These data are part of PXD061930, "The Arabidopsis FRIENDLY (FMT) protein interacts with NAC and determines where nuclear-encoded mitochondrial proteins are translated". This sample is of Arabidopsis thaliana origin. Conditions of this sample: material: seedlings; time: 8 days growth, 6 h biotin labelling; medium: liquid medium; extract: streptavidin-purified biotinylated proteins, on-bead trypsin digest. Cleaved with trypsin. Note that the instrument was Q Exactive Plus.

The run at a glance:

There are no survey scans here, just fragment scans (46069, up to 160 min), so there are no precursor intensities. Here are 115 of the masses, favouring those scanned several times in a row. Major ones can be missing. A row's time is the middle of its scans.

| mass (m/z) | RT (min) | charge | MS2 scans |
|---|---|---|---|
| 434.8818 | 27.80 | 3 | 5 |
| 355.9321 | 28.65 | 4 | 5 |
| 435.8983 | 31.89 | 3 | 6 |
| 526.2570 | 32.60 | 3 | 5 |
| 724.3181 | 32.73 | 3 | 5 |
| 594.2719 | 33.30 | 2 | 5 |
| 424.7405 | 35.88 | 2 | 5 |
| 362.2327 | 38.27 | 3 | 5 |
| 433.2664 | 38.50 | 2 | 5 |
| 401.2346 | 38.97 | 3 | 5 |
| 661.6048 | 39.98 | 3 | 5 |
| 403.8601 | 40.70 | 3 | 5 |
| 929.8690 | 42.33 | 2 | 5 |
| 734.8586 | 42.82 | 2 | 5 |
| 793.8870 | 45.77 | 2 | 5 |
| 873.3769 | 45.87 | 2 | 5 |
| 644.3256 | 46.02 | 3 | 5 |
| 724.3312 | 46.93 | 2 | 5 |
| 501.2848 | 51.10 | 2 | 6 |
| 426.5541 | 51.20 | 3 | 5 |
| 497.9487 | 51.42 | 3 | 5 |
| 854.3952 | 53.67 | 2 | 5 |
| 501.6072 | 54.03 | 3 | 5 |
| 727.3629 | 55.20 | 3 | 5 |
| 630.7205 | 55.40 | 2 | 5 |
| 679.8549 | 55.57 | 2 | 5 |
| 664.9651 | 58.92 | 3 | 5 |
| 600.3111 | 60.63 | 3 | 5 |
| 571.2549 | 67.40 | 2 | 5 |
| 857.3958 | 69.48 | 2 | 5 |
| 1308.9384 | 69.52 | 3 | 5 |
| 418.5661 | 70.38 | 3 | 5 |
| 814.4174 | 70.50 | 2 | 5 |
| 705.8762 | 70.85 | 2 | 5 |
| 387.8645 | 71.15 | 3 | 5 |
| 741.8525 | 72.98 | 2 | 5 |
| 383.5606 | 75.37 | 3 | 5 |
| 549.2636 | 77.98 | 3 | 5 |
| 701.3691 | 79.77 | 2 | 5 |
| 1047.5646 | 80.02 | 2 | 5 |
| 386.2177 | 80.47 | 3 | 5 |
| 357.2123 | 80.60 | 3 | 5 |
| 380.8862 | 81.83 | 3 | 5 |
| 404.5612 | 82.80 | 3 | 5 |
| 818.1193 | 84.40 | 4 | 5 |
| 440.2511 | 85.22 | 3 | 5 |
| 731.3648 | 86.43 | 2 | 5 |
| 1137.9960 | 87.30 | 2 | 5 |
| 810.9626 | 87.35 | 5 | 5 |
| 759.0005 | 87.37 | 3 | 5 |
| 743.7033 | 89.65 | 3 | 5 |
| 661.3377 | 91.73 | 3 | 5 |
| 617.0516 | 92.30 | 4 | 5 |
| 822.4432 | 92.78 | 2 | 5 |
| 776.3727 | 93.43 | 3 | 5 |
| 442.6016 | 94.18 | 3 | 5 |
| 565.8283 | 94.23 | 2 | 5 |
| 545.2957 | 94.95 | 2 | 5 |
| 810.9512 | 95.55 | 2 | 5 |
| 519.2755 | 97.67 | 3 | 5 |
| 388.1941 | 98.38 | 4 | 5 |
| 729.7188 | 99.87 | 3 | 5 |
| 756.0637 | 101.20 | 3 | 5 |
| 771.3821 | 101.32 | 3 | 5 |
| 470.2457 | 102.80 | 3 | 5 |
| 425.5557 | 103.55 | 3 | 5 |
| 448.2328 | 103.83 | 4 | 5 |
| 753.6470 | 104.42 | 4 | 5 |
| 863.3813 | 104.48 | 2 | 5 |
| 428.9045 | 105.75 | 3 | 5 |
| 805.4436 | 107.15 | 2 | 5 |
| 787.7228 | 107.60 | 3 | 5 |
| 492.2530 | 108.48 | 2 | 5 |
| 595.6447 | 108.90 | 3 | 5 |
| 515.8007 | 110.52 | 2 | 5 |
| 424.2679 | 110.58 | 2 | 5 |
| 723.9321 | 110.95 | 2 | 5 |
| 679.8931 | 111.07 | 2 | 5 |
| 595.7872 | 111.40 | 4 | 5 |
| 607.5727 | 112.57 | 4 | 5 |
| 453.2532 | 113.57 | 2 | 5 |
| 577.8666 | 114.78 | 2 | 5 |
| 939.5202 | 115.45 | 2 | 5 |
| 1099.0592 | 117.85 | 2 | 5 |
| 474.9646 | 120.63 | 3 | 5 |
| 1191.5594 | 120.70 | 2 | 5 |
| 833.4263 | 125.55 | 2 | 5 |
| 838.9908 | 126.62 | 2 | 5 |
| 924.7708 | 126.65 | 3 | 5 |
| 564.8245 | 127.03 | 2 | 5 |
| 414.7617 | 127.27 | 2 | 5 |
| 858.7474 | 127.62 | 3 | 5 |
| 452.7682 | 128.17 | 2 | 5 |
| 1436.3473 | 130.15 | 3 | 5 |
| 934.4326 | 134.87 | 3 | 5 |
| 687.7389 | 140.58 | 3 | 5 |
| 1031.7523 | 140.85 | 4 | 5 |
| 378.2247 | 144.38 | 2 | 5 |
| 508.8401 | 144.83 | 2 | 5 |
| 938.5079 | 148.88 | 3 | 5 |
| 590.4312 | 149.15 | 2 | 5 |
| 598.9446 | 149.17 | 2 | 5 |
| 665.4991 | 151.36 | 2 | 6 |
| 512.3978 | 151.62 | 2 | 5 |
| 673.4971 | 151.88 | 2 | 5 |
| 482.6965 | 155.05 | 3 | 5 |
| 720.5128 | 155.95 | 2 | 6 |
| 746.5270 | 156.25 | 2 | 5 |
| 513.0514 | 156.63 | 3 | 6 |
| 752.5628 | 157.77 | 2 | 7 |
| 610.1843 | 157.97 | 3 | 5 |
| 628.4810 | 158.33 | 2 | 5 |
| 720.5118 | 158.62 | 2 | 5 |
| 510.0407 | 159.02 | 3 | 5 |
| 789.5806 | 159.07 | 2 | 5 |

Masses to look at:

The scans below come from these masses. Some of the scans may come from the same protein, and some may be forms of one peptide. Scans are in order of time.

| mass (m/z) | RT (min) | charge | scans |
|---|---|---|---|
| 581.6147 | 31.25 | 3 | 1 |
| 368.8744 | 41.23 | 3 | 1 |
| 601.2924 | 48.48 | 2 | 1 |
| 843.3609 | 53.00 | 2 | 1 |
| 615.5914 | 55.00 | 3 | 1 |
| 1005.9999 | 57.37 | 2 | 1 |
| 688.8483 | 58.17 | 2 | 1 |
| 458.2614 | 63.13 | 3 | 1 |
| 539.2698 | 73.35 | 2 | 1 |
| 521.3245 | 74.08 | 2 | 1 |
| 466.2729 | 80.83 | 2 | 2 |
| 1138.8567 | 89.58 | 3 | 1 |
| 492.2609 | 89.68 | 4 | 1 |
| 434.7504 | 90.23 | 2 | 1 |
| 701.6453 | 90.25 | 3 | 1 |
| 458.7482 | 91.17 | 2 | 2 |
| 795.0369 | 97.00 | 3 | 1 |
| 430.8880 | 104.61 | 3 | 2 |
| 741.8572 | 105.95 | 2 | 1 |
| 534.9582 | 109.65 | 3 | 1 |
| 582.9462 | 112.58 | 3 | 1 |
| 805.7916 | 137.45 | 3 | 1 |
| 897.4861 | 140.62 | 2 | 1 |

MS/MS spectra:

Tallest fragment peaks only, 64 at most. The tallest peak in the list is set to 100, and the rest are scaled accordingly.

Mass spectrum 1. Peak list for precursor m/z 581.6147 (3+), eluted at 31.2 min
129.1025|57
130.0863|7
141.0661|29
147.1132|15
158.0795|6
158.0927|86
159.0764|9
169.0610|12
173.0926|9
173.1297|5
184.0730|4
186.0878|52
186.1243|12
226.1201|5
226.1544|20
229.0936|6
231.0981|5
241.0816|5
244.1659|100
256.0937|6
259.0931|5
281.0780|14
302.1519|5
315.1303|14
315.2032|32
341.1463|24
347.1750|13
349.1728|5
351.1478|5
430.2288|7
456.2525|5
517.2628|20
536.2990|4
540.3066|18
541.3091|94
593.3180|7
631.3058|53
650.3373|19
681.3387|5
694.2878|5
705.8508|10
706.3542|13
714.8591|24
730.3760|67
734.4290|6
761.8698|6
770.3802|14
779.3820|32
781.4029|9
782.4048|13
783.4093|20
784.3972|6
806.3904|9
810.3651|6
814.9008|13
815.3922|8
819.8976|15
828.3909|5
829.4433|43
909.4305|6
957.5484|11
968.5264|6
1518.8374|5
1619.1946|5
Call: NAEENNNKVVNSDAPK (confidence 0.99)
Peak annotations: y2+ (244.1659), a2+ (158.0927), y7+ (730.3760), y1-H2O+ (129.1025), y6+ (631.3058), b2+ (186.0878), y8+ (829.4433), y14++ (779.3820), y3+ (315.2032), y13++ (714.8591), y5+ (517.2628), y2-H2O+ (226.1544), y12++ (650.3373), y1+ (147.1132), b3+ (315.1303), y14-H2O++ (770.3802), y15++ (814.9008), y13-H2O++ isotope (706.3542), b2-NH3+ (169.0610), y13-H2O++ (705.8508), y15-NH3++ (806.3904), y1-NH3+ (130.0863), y4+ (430.2288), y11++ (593.3180), int NN (229.0936), int EE-H2O (241.0816), int EE-CO (231.0981), int EE (259.0931), y10++ (536.2990)

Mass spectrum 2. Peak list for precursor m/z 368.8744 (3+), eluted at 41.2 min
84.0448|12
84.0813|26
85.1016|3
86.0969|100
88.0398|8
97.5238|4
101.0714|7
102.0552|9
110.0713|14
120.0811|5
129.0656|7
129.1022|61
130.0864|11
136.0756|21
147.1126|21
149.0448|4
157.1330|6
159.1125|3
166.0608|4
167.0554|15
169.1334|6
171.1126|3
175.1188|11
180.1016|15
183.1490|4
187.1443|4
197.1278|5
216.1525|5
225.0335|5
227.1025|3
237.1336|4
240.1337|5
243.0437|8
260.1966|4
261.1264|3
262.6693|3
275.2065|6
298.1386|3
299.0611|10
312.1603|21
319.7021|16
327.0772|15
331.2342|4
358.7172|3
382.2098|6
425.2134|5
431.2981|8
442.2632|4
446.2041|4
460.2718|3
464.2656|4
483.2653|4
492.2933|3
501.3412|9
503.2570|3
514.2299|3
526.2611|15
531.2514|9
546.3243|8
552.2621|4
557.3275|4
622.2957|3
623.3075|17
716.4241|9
Call: LM(+15.99)GAGLDGVKK (confidence 0.99)
Peak annotations: L/I immonium (86.0969), y1-H2O+ (129.1022), K-NH3 immonium (84.0813), y1+ (147.1126), y1-NH3+ (130.0864), y7+ (716.4241), D immonium (88.0398), y5+ (546.3243), y4+ (431.2981), y2+ (275.2065), b5-CH4SO+ (382.2098), b2-CH4SO+ (197.1278), y4++ (216.1525), b5+ (446.2041), b2+ (261.1264), y7++ (358.7172)

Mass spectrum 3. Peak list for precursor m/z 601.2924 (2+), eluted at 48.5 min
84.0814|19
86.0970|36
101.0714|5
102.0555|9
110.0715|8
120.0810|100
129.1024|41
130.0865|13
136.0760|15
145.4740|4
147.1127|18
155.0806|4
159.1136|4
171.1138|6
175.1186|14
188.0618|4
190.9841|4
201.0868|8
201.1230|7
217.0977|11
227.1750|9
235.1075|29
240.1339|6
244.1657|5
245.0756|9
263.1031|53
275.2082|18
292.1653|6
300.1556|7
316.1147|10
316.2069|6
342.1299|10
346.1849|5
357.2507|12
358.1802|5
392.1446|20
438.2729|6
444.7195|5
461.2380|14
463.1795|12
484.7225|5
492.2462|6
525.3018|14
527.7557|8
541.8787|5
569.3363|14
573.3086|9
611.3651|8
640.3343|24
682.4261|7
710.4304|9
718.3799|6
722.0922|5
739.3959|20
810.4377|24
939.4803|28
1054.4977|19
Call: FDEAVDSYKK (confidence 0.99)
Peak annotations: F immonium (120.0810), b2+ (263.1031), y1-H2O+ (129.1024), a2+ (235.1075), y8+ (939.4803), y7+ (810.4377), y5+ (640.3343), b3+ (392.1446), y6+ (739.3959), y9+ (1054.4977), K-NH3 immonium (84.0814), y1+ (147.1127), y2+ (275.2082), Y immonium (136.0760), y8-H2O++ (461.2380), y4+ (525.3018), y1-NH3+ (130.0865), b4+ (463.1795), int DEA (316.1147), E immonium (102.0555), int DE (245.0756), y9++ (527.7557), int EA (201.0868), int EAV (300.1556), int YK (292.1653), y3+ (438.2729), int AV (171.1138)

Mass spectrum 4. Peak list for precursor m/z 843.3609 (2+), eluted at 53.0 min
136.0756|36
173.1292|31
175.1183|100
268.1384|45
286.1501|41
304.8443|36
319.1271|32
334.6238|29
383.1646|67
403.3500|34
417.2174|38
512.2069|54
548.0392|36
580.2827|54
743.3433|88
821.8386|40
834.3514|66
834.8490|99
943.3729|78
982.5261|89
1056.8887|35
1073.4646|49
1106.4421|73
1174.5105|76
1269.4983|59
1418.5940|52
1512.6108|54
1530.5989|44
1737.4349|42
Call: (-17.03)-QRDETNSEYYQNR (confidence 0.99)
Peak annotations: y1+ (175.1183), p-NH3++ (834.8490), y5+ (743.3433), b8+ (943.3729), y9+ (1174.5105), b9+ (1106.4421), b3+ (383.1646), p-H2O++ (834.3514), b10+ (1269.4983), b4+ (512.2069), y4+ (580.2827), y11+ (1418.5940), y8+ (1073.4646), b2+ (268.1384), y3+ (417.2174), Y immonium (136.0756)

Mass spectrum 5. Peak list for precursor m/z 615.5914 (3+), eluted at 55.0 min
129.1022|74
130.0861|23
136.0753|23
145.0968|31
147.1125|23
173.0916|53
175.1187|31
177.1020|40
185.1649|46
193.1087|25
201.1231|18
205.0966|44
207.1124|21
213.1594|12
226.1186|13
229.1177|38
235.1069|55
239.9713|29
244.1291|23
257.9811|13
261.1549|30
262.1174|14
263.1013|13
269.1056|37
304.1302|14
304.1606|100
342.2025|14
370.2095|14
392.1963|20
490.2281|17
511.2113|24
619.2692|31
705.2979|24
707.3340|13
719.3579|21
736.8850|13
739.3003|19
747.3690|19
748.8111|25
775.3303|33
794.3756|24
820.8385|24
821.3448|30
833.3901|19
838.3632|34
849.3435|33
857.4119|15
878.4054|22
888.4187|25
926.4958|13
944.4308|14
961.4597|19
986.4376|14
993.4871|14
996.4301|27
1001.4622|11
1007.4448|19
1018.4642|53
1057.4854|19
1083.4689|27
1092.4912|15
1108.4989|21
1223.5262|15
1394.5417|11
Call: FGGSSGEDTEMKEADER (confidence 0.99)
Peak annotations: y2+ (304.1606), b2+ (205.0966), a2+ (177.1020), y16++ (849.3435), y5+ (619.2692), y1+ (175.1187), y15++ isotope (821.3448), y13++ (748.8111), y12++ (705.2979), y15++ (820.8385), y7+ (878.4054), y9+ (1108.4989), y6+ (747.3690), y8+ (1007.4448), y4+ (490.2281), y10+ (1223.5262), b3+ (262.1174)
Further peaks fit a co-eluting peptide: HMQNPMVMNK, charge 2, m/z 615.28; its peaks: y1+ (147.1125), y2+ (261.1549), b2+ (269.1056), y3+ (392.1963), b4+ (511.2113), y6+ (719.3579), b6+ (739.3003), y8+ (961.4597)

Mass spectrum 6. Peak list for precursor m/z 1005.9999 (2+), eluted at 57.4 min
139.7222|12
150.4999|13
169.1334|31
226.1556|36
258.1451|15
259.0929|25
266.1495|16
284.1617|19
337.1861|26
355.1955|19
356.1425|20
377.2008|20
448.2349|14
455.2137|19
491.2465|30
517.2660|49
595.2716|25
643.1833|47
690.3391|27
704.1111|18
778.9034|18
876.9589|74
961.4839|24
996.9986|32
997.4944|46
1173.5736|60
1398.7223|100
Call: EEPVSAPKPDATVAQNTEK (confidence 0.99)
Peak annotations: y13+ (1398.7223), y17++ (876.9589), y11+ (1173.5736), p-NH3++ (997.4944), int PK (226.1556), p-H2O++ (996.9986), y4+ (491.2465), y6+ (690.3391), b2+ (259.0929), b6-H2O+ (595.2716), y9+ (961.4839), b3+ (356.1425), y3+ (377.2008), int PVS (284.1617), int PVSA (355.1955), b4+ (455.2137), y15++ (778.9034), int PVS-H2O (266.1495), y2-H2O+ (258.1451)

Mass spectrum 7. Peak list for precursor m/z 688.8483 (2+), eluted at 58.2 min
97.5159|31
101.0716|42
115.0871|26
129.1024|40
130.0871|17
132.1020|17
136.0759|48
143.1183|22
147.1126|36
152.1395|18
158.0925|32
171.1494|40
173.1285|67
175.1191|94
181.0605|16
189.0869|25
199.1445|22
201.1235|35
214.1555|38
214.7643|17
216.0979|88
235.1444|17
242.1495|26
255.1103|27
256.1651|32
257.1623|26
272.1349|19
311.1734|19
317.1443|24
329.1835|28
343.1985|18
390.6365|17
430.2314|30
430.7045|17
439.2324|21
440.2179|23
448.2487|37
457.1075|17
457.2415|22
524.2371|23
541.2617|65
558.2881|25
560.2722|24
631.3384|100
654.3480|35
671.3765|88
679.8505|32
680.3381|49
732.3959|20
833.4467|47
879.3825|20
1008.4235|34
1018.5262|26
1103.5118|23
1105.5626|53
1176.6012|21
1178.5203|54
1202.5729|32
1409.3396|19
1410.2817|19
Call: not identified

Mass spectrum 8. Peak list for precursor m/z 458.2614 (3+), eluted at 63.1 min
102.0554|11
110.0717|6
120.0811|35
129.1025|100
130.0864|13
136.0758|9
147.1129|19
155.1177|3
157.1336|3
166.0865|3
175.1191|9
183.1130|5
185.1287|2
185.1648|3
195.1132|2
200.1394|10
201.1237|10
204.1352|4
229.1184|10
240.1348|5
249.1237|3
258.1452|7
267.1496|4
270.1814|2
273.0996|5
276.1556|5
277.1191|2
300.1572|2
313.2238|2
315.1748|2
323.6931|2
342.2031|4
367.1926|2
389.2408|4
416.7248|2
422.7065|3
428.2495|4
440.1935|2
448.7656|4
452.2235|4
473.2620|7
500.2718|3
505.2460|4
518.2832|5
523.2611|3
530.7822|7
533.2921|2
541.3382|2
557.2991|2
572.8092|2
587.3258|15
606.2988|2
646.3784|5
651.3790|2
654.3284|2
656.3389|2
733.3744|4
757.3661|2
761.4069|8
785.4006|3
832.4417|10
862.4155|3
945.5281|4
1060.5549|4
Call: AKLDLADKELEK (confidence 0.99)
Peak annotations: y1-H2O+ (129.1025), y1+ (147.1129), y10++ (587.3258), y1-NH3+ (130.0864), E immonium (102.0554), y7+ (832.4417), b2+ (200.1394), y6+ (761.4069), y2-H2O+ (258.1452), y8++ (473.2620), y9++ (530.7822), b2-NH3+ (183.1130), y4+ (518.2832), y2+ (276.1556), y5+ (646.3784), y9+ (1060.5549), y3+ (389.2408), b4+ (428.2495), int LDL (342.2031), y8+ (945.5281), y4-H2O+ (500.2718), b5+ (541.3382), y5++ (323.6931), b3+ (313.2238), int DLA (300.1572), y7++ (416.7248)

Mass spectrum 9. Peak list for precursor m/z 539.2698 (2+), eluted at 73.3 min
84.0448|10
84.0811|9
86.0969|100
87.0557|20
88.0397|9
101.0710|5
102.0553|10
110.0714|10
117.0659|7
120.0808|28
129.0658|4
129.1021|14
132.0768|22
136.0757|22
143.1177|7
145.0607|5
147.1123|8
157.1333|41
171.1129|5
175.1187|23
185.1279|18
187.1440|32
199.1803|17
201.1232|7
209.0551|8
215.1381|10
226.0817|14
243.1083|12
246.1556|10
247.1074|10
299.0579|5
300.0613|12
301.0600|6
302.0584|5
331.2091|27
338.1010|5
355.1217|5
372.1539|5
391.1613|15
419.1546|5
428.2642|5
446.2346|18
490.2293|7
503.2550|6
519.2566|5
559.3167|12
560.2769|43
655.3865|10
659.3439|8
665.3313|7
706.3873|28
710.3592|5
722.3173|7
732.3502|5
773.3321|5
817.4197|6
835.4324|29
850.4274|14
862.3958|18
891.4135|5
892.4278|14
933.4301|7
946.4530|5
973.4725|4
Call: NQEFLDGVR (confidence 0.99)
Peak annotations: L/I immonium (86.0969), y7+ (835.4324), F immonium (120.0808), y6+ (706.3873), y3+ (331.2091), y1+ (175.1187), a1+ (87.0557), y4+ (446.2346), b2-NH3+ (226.0817), b2+ (243.1083), y5+ (559.3167), E immonium (102.0553), E-H2O immonium (84.0448), D immonium (88.0397), y7-H2O+ (817.4197), Q immonium (101.0710), b3+ (372.1539), y8-NH3+ (946.4530), b3-NH3+ (355.1217)

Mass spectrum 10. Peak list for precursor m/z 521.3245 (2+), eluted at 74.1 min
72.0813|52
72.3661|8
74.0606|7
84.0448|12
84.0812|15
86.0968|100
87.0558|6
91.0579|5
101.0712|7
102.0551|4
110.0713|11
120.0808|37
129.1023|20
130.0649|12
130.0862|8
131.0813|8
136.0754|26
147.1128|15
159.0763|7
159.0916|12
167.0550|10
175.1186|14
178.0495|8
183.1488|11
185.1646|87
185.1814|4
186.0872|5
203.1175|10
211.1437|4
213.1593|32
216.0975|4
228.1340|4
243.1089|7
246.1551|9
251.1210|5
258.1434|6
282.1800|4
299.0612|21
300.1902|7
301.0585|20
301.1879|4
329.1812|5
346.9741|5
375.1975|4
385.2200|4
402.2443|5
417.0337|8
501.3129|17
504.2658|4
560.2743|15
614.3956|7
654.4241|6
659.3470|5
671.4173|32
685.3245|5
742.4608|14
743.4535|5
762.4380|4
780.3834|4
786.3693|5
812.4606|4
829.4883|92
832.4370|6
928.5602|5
Call: LVSAGIVQVR (confidence 0.99)
Peak annotations: L/I immonium (86.0968), y8+ (829.4883), a2+ (185.1646), V immonium (72.0813), y6+ (671.4173), b2+ (213.1593), y4+ (501.3129), y1+ (175.1186), y7+ (742.4608), Q-NH3 immonium (84.0448), int SA-CO (131.0813), Q immonium (101.0712), int SA (159.0763), b3+ (300.1902), y5+ (614.3956), int VSA (258.1434), int SAGI (329.1812), y3+ (402.2443), y9+ (928.5602), int VQ (228.1340), y3-NH3+ (385.2200), y8-NH3+ (812.4606), b3-H2O+ (282.1800), int SAG (216.0975)

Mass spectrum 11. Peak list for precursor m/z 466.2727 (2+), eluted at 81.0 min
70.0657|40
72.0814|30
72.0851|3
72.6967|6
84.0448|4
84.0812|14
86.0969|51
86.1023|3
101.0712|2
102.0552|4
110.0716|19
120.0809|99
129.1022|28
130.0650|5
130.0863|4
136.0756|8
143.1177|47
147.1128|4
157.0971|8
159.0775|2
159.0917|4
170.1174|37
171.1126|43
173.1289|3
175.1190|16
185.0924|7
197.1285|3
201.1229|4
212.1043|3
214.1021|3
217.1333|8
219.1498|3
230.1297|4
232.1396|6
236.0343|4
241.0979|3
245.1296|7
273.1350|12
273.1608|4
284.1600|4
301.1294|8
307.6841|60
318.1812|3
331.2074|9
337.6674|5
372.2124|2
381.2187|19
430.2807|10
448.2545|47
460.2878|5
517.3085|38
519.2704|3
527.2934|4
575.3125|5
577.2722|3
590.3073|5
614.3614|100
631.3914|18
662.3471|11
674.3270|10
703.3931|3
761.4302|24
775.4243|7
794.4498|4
Call: no peptide assigned

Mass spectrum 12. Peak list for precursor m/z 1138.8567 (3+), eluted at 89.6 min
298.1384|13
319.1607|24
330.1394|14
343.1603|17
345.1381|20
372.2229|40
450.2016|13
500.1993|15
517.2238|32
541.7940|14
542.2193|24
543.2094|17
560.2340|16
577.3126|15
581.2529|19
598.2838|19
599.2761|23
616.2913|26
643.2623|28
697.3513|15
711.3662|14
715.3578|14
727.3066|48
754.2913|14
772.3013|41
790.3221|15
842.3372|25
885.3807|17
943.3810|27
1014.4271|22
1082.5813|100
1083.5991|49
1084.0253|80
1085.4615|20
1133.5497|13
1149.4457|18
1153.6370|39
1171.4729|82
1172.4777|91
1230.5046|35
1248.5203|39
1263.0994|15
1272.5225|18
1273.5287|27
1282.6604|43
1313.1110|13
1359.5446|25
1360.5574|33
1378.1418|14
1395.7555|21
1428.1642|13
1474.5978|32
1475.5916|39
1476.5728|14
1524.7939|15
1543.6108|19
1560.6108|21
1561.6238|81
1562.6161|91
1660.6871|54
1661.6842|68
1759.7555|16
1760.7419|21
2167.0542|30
Call: TGGNTETETEEVPEASEEEIEAPVQEEKPQK (confidence 0.90)
Peak annotations: y9+ (1082.5813), y19++ (1084.0253), y11+ (1282.6604), b8-H2O+ (772.3013), y3+ (372.2229), y10+ (1153.6370), b14+ isotope (1475.5916), b12+ (1248.5203), b12-H2O+ (1230.5046), b14+ (1474.5978), y19+ (2167.0542), b7-H2O+ (643.2623), b6-H2O+ (542.2193), y12+ (1395.7555), int NTE (345.1381), b11+ (1149.4457), b6-NH3+ (543.2094), b6+ (560.2340), y10++ (577.3126), b8+ (790.3221), y13+ (1524.7939), b4+ (330.1394), y9++ (541.7940), int PVQEEK (711.3662), y20++ (1133.5497), y25++ (1428.1642), int PEA (298.1384), y23++ (1313.1110)

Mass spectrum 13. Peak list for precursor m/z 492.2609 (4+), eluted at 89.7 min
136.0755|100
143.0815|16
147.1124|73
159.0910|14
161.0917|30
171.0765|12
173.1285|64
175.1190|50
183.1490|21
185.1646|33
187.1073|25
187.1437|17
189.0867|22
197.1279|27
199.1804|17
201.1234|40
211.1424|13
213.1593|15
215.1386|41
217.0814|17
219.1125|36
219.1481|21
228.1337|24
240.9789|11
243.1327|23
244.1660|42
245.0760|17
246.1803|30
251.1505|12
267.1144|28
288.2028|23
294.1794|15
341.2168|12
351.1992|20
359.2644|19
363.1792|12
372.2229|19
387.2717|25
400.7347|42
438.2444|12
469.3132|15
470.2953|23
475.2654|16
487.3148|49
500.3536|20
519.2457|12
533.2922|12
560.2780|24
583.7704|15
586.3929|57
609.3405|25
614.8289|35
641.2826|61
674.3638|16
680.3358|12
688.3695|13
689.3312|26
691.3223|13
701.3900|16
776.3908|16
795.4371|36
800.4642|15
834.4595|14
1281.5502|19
Call: VGKEHELEDEDVVQIVK (confidence 0.99)
Peak annotations: y1+ (147.1124), b11++ (641.2826), y5+ (586.3929), y4+ (487.3148), y4++ (244.1660), y2+ (246.1803), y4-NH3+ (470.2953), y3+ (359.2644), b11+ (1281.5502), b7-NH3+ (776.3908), y4-H2O+ (469.3132), b10++ (583.7704), int VQI (341.2168), b9++ (519.2457), b6+ (680.3358), b5-H2O+ (533.2922)

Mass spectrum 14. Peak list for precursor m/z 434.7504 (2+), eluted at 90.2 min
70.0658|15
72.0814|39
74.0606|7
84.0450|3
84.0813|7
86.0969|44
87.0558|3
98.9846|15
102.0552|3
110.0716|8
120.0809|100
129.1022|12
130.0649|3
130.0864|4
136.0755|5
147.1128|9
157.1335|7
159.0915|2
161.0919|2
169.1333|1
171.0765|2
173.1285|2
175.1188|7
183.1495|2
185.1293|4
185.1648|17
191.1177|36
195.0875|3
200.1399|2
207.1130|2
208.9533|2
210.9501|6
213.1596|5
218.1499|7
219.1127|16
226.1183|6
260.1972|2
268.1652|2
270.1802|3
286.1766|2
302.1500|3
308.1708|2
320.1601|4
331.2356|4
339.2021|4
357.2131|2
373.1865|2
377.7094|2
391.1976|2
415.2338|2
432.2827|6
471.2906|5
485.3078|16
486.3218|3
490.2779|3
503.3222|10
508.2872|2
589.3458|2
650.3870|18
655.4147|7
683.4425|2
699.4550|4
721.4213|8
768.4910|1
Call: FAFATLAK (confidence 0.99)
Peak annotations: F immonium (120.0809), L/I immonium (86.0969), a2+ (191.1177), y6+ (650.3870), b2+ (219.1127), y5-H2O+ (485.3078), y1-H2O+ (129.1022), y5+ (503.3222), y1+ (147.1128), y7+ (721.4213), int LA-CO (157.1335), y2+ (218.1499), T immonium (74.0606), K-NH3 immonium (84.0813), y4+ (432.2827), y3+ (331.2356), int FAT (320.1601), y1-NH3+ (130.0864), int LA (185.1293), int FAT-H2O (302.1500), int ATLA (357.2131), int ATL-H2O (268.1652), int ATL (286.1766), int AFAT (391.1976), y2-H2O+ (200.1399)

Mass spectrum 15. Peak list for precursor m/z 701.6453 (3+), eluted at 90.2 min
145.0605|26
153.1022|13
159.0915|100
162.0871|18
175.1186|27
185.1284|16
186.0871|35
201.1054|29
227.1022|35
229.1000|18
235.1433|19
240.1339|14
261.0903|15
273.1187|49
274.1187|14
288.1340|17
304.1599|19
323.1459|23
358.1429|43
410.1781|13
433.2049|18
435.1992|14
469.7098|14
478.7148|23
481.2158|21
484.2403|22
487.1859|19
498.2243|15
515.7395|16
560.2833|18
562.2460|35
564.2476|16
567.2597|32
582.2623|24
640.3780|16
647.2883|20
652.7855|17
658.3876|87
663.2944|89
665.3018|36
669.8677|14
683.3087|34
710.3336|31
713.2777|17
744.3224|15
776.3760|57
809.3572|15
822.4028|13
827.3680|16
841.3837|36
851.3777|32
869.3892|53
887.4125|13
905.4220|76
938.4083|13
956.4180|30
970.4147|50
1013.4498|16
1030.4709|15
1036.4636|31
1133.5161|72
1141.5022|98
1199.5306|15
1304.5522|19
Call: KEPEPEMEPMELTEEER (confidence 0.99)
Peak annotations: y5+ (663.2944), y7+ (905.4220), y9+ (1133.5161), y6+ (776.3760), b8+ (970.4147), int PEM (358.1429), b7+ (841.3837), y4+ (562.2460), y9++ (567.2597), b6+ (710.3336), y8+ (1036.4636), y1+ (175.1186), y5-H2O++ (323.1459), b4+ (484.2403), int EPEM (487.1859), y2+ (304.1599), y3+ (433.2049), int PEPEME (713.2777), b2-H2O+ (240.1339), y7-H2O+ (887.4125)

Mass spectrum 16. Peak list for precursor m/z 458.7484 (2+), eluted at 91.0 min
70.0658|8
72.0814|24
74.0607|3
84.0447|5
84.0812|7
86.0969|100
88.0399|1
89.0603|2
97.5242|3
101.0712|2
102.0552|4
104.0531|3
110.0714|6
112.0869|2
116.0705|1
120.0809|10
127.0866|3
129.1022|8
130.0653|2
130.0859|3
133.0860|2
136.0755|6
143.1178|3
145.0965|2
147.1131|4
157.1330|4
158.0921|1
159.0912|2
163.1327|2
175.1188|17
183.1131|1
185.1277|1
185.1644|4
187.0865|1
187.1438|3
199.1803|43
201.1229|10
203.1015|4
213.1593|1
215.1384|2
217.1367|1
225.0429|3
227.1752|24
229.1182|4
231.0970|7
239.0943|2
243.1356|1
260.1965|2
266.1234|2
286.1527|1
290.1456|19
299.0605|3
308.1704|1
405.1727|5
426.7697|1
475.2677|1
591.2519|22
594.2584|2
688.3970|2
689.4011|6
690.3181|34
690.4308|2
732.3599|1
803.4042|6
Call: no peptide assigned

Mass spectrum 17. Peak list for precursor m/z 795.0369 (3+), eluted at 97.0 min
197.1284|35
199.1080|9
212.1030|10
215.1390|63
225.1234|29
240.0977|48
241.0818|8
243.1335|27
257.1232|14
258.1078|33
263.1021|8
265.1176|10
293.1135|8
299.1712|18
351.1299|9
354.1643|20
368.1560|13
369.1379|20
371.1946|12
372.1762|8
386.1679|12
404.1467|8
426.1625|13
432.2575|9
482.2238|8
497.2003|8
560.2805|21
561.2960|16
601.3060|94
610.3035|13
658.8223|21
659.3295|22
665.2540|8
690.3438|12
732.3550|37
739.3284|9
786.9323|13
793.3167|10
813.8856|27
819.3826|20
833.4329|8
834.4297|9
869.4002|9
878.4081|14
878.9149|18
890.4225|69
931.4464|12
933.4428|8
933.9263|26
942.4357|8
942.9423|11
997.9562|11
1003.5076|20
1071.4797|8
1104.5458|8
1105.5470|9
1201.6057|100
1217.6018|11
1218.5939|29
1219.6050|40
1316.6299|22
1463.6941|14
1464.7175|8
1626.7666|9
Call: ELEQQEYFDPTIAEEEREK (confidence 0.99)
Peak annotations: y10+ (1201.6057), y10++ (601.3060), y7+ (890.4225), a2+ (215.1390), int EQ-H2O (240.0977), y12++ (732.3550), int EQ (258.1078), b2-H2O+ (225.1234), b2+ (243.1335), y13++ (813.8856), y15-NH3++ (933.9263), y11++ isotope (659.3295), y11+ (1316.6299), y11++ (658.8223), b3-H2O+ (354.1643), y6+ (819.3826), y8+ (1003.5076), y14++ isotope (878.9149), y4+ (561.2960), y14++ (878.4081), int QQ (257.1232), y12+ (1463.6941), int YFD (426.1625), int EQQ-H2O (368.1560), int EQQ (386.1679), int LEQ (371.1946), y5+ (690.3438), y16-NH3++ (997.9562), y15++ isotope (942.9423), int EY-CO (265.1176), y13+ (1626.7666), y14-H2O++ (869.4002), y9+ isotope (1105.5470), y3+ (432.2575), b6-H2O+ (739.3284), int PT (199.1080), y9+ (1104.5458), b4-H2O+ (482.2238), int EY (293.1135), int FD (263.1021), b3+ (372.1762), y15++ (942.4357)

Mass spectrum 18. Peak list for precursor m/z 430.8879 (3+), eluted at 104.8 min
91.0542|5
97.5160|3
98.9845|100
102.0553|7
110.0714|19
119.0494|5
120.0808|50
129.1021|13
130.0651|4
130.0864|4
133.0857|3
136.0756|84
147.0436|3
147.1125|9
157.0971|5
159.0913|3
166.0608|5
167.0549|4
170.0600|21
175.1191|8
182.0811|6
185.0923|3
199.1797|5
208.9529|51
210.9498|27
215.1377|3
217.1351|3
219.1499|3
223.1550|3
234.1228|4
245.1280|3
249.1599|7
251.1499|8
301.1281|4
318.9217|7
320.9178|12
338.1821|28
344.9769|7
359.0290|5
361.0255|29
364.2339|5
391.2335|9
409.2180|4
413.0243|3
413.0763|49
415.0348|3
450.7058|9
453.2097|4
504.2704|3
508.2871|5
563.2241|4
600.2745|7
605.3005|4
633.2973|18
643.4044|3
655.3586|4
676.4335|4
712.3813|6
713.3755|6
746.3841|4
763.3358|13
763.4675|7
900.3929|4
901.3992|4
Call: no peptide assigned

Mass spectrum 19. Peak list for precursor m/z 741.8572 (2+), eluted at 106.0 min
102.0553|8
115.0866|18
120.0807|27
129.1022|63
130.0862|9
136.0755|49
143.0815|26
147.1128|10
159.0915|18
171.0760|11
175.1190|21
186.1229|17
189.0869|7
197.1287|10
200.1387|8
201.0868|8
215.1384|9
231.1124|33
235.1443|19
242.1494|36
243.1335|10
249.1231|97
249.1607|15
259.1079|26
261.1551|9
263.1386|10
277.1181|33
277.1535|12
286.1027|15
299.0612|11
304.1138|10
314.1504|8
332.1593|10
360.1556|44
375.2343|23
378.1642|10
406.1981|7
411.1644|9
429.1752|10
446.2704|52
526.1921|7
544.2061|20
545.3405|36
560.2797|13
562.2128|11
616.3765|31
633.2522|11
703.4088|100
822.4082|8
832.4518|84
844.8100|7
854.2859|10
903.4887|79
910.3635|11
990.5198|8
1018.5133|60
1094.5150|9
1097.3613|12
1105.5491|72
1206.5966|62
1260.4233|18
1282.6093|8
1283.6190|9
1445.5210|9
Call: EFTSDAESAVASLR (confidence 0.99)
Peak annotations: y7+ (703.4088), a2+ (249.1231), y8+ (832.4518), y9+ (903.4887), y11+ (1105.5491), y12+ (1206.5966), y10+ (1018.5133), y4+ (446.2704), b3-H2O+ (360.1556), int AVA (242.1494), y5+ (545.3405), b2+ (277.1181), y6+ (616.3765), F immonium (120.0807), b2-H2O+ (259.1079), y3+ (375.2343), y1+ (175.1190), int TSD-H2O (286.1027), b6-H2O+ (633.2522), int TS-H2O (171.0760), b5-H2O+ (562.2128), int TSD (304.1138), b3+ (378.1642), a1+ (102.0553), int AE (201.0868), int TS (189.0869)

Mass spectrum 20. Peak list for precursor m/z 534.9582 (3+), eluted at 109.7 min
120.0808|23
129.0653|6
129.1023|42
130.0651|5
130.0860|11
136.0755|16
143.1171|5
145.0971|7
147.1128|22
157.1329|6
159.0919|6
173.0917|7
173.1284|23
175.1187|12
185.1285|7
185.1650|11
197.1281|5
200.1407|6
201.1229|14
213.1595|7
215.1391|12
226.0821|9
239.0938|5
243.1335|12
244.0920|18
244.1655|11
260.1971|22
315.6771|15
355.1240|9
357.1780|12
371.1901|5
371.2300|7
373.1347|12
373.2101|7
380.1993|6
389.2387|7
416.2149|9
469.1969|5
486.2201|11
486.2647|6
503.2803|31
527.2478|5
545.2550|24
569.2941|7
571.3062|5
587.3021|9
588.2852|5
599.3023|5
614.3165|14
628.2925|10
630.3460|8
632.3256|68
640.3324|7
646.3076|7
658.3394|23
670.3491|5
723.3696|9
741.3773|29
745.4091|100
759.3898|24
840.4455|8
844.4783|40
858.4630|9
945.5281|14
Call: ATKDEITVLENELK (confidence 0.99)
Peak annotations: y6+ (745.4091), y5+ (632.3256), y1-H2O+ (129.1023), y7+ (844.4783), y4+ (503.2803), b7-H2O+ (741.3773), b5+ (545.2550), b7+ (759.3898), b6+ (658.3394), int TV-CO (173.1284), y1+ (147.1128), y2+ (260.1971), int EN (244.0920), y8+ (945.5281), int TV (201.1229), y5-H2O+ (614.3165), int LEN (357.1780), int IT (215.1391), int EI (243.1335), int ENE (373.1347), y1-NH3+ (130.0860), int LENE (486.2201), int VL-CO (185.1650), b8+ (858.4630), b4+ (416.2149), int ENE-H2O (355.1240), int EN-H2O (226.0821), a6+ (630.3460), b8-H2O+ (840.4455), int VL (213.1595), b2+ (173.0917), a2+ (145.0971), y3-H2O+ (371.2300), y6++ (373.2101), y3+ (389.2387), b6-H2O+ (640.3324), b7++ (380.1993), b7-H2O++ (371.1901), int IT-H2O (197.1281), b5-H2O+ (527.2478), b11-NH3++ (599.3023)

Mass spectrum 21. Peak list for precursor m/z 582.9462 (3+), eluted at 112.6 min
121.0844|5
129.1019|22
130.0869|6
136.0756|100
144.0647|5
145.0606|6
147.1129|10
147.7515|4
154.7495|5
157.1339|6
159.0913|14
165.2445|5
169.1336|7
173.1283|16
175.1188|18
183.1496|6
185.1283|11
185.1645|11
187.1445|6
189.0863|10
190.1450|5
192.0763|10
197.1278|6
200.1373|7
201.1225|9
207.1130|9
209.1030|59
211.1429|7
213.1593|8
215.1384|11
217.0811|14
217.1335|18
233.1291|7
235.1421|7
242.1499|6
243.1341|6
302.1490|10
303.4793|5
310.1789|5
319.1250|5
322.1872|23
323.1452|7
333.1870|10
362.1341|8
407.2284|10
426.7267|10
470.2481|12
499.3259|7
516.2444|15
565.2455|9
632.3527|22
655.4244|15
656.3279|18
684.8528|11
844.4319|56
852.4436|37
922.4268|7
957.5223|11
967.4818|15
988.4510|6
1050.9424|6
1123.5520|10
Call: DTYPFGVDPVWHGTR (confidence 0.99)
Peak annotations: Y immonium (136.0756), y7+ (852.4436), y5+ (656.3279), y1+ (175.1188), y8+ (967.4818), int PFGVD (516.2444), W immonium (159.0913), b2+ (217.0811), y4+ (470.2481), y10+ (1123.5520), y3+ (333.1870), int PFG (302.1490), y7++ (426.7267), a2+ (189.0863), b3-H2O+ (362.1341)

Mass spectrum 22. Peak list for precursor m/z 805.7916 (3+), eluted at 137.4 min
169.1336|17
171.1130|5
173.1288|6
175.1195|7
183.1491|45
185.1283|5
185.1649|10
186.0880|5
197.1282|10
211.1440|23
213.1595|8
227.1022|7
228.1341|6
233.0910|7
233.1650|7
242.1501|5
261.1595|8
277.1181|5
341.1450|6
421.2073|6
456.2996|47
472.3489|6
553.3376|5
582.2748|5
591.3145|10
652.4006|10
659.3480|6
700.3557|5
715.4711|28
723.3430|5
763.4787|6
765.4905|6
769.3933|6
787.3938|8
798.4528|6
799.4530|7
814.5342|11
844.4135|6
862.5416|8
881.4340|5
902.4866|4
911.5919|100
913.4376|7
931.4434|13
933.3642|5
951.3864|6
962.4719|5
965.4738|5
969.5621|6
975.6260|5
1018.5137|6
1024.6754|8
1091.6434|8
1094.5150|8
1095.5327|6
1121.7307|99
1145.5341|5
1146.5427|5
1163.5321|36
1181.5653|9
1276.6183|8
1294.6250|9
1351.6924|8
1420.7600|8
Call: VLGPGEFSGSYSIPLPVGSVLVLK (confidence 0.99)
Peak annotations: y9+ (911.5919), y11+ (1121.7307), y9++ (456.2996), int IP-CO (183.1491), b12-H2O+ (1163.5321), y7+ (715.4711), int IP (211.1440), int PV-CO (169.1336), b10+ (931.4434), y8+ (814.5342), int PV (197.1282), a2+ (185.1649), b13+ (1294.6250), b8+ (787.3938), y10+ (1024.6754), b13-H2O+ (1276.6183), b2+ (213.1595), b11+ (1094.5150), b10-H2O+ (913.4376), y4+ (472.3489), int GPGE (341.1450), b9+ (844.4135), b8-H2O+ (769.3933), int EF (277.1181), b7+ (700.3557), int PVGSVL (553.3376), int LG (171.1130)

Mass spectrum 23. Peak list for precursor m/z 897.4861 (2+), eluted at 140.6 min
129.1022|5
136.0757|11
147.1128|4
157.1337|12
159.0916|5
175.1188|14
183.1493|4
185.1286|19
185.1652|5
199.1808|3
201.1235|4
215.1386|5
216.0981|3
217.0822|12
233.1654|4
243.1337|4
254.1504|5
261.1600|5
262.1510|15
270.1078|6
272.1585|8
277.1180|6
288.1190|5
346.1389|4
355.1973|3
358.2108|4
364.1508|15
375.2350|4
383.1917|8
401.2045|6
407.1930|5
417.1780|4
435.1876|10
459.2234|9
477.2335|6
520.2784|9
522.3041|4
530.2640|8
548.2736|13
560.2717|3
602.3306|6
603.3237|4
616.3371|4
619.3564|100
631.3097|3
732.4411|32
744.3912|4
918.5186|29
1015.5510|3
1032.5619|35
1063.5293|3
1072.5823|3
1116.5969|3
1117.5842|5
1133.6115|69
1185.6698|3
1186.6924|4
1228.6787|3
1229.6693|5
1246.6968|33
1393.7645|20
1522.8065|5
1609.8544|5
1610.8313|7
Call: IASEFLTNWLPFLSR (confidence 0.99)
Peak annotations: y5+ (619.3564), y9+ (1133.6115), y8+ (1032.5619), y10+ (1246.6968), y6+ (732.4411), y7+ (918.5186), y11+ (1393.7645), b2+ (185.1286), y2+ (262.1510), int SEF (364.1508), y1+ (175.1188), b5+ (548.2736), int SE (217.0822), a2+ (157.1337), int ASEF (435.1876), a5+ (520.2784), b5-H2O+ (530.2640), b4-H2O+ (383.1917), b3+ (272.1585), b4+ (401.2045), y5-NH3+ (602.3306), int ASE-H2O (270.1078), int EF (277.1180), int SEFL (477.2335), int LT (215.1386), y10-NH3+ (1229.6693), int ASE (288.1190), b3-H2O+ (254.1504), int FL (261.1600), y12+ (1522.8065), W immonium (159.0916), int SEF-H2O (346.1389), b7-H2O+ (744.3912), y3+ (375.2350), int LS (201.1235), int FL-CO (233.1654), y3-NH3+ (358.2108), y4+ (522.3041), y10-H2O+ (1228.6787), int TN (216.0981)

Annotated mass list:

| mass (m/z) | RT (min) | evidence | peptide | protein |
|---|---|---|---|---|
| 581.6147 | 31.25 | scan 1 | NAEENNNKVVNSDAPK | PPI1 |
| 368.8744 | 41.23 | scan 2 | LM(+15.99)GAGLDGVKK | PPI1 |
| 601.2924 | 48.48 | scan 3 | FDEAVDSYKK | HOP3 |
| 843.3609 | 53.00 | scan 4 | (-17.03)-QRDETNSEYYQNR | PPI1 |
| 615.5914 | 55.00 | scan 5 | FGGSSGEDTEMKEADER | HOP3 |
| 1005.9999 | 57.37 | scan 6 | EEPVSAPKPDATVAQNTEK | PPI1 |
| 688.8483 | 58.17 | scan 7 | unlabelled | - |
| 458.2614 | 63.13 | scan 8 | AKLDLADKELEK | PPI1 |
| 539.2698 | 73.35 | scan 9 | NQEFLDGVR | HOP3 |
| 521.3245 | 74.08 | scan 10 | LVSAGIVQVR | HOP3 |
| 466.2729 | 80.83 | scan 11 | unlabelled | - |
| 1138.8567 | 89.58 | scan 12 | TGGNTETETEEVPEASEEEIEAPVQEEKPQK | PPI1 |
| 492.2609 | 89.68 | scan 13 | VGKEHELEDEDVVQIVK | DRG3 |
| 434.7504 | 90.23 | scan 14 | FAFATLAK | BRISC and BRCA1-A complex member 1 (A0A654FV28) |
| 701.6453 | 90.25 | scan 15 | KEPEPEMEPMELTEEER | HOP3 |
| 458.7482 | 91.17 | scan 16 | unlabelled | - |
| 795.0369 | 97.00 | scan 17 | ELEQQEYFDPTIAEEEREK | HOP3 |
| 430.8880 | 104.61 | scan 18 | unlabelled | - |
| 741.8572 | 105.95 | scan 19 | EFTSDAESAVASLR | BRISC and BRCA1-A complex member 1 (A0A654FV28) |
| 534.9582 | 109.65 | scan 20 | ATKDEITVLENELK | PPI1 |
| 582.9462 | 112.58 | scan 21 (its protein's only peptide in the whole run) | DTYPFGVDPVWHGTR | VHA-a2 (rests on one peptide) |
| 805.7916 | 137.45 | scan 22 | VLGPGEFSGSYSIPLPVGSVLVLK | hypothetical protein (A0A7G2F699) |
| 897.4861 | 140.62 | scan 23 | IASEFLTNWLPFLSR | hypothetical protein (A0A7G2F699) |

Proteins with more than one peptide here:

- Scans 1, 2, 4, 6, 8, 12 and 20: 7 peptides of Proton pump-interactor 1 (PPI1, O23144). These scans cover residues 49-64, 94-105, 246-256, 274-287, 306-318, 417-435 and 525-555 of its 612 residues.
- Scans 3, 5, 9, 10, 15 and 17: 6 peptides of Hsp70-Hsp90 organizing protein 3 (HOP3, Q9STH1). These scans cover residues 86-95, 188-221, 357-375, 470-478 and 549-558 of its 558 residues.
- Scans 14 and 19: 2 peptides of BRISC and BRCA1-A complex member 1 (At4g32960, A0A654FV28). These scans cover residues 78-85 and 93-106 of its 264 residues.
- Scans 22 and 23: 2 peptides of hypothetical protein (AT9943_LOCUS17649, A0A7G2F699). These scans cover residues 21-35 and 358-381 of its 4268 residues.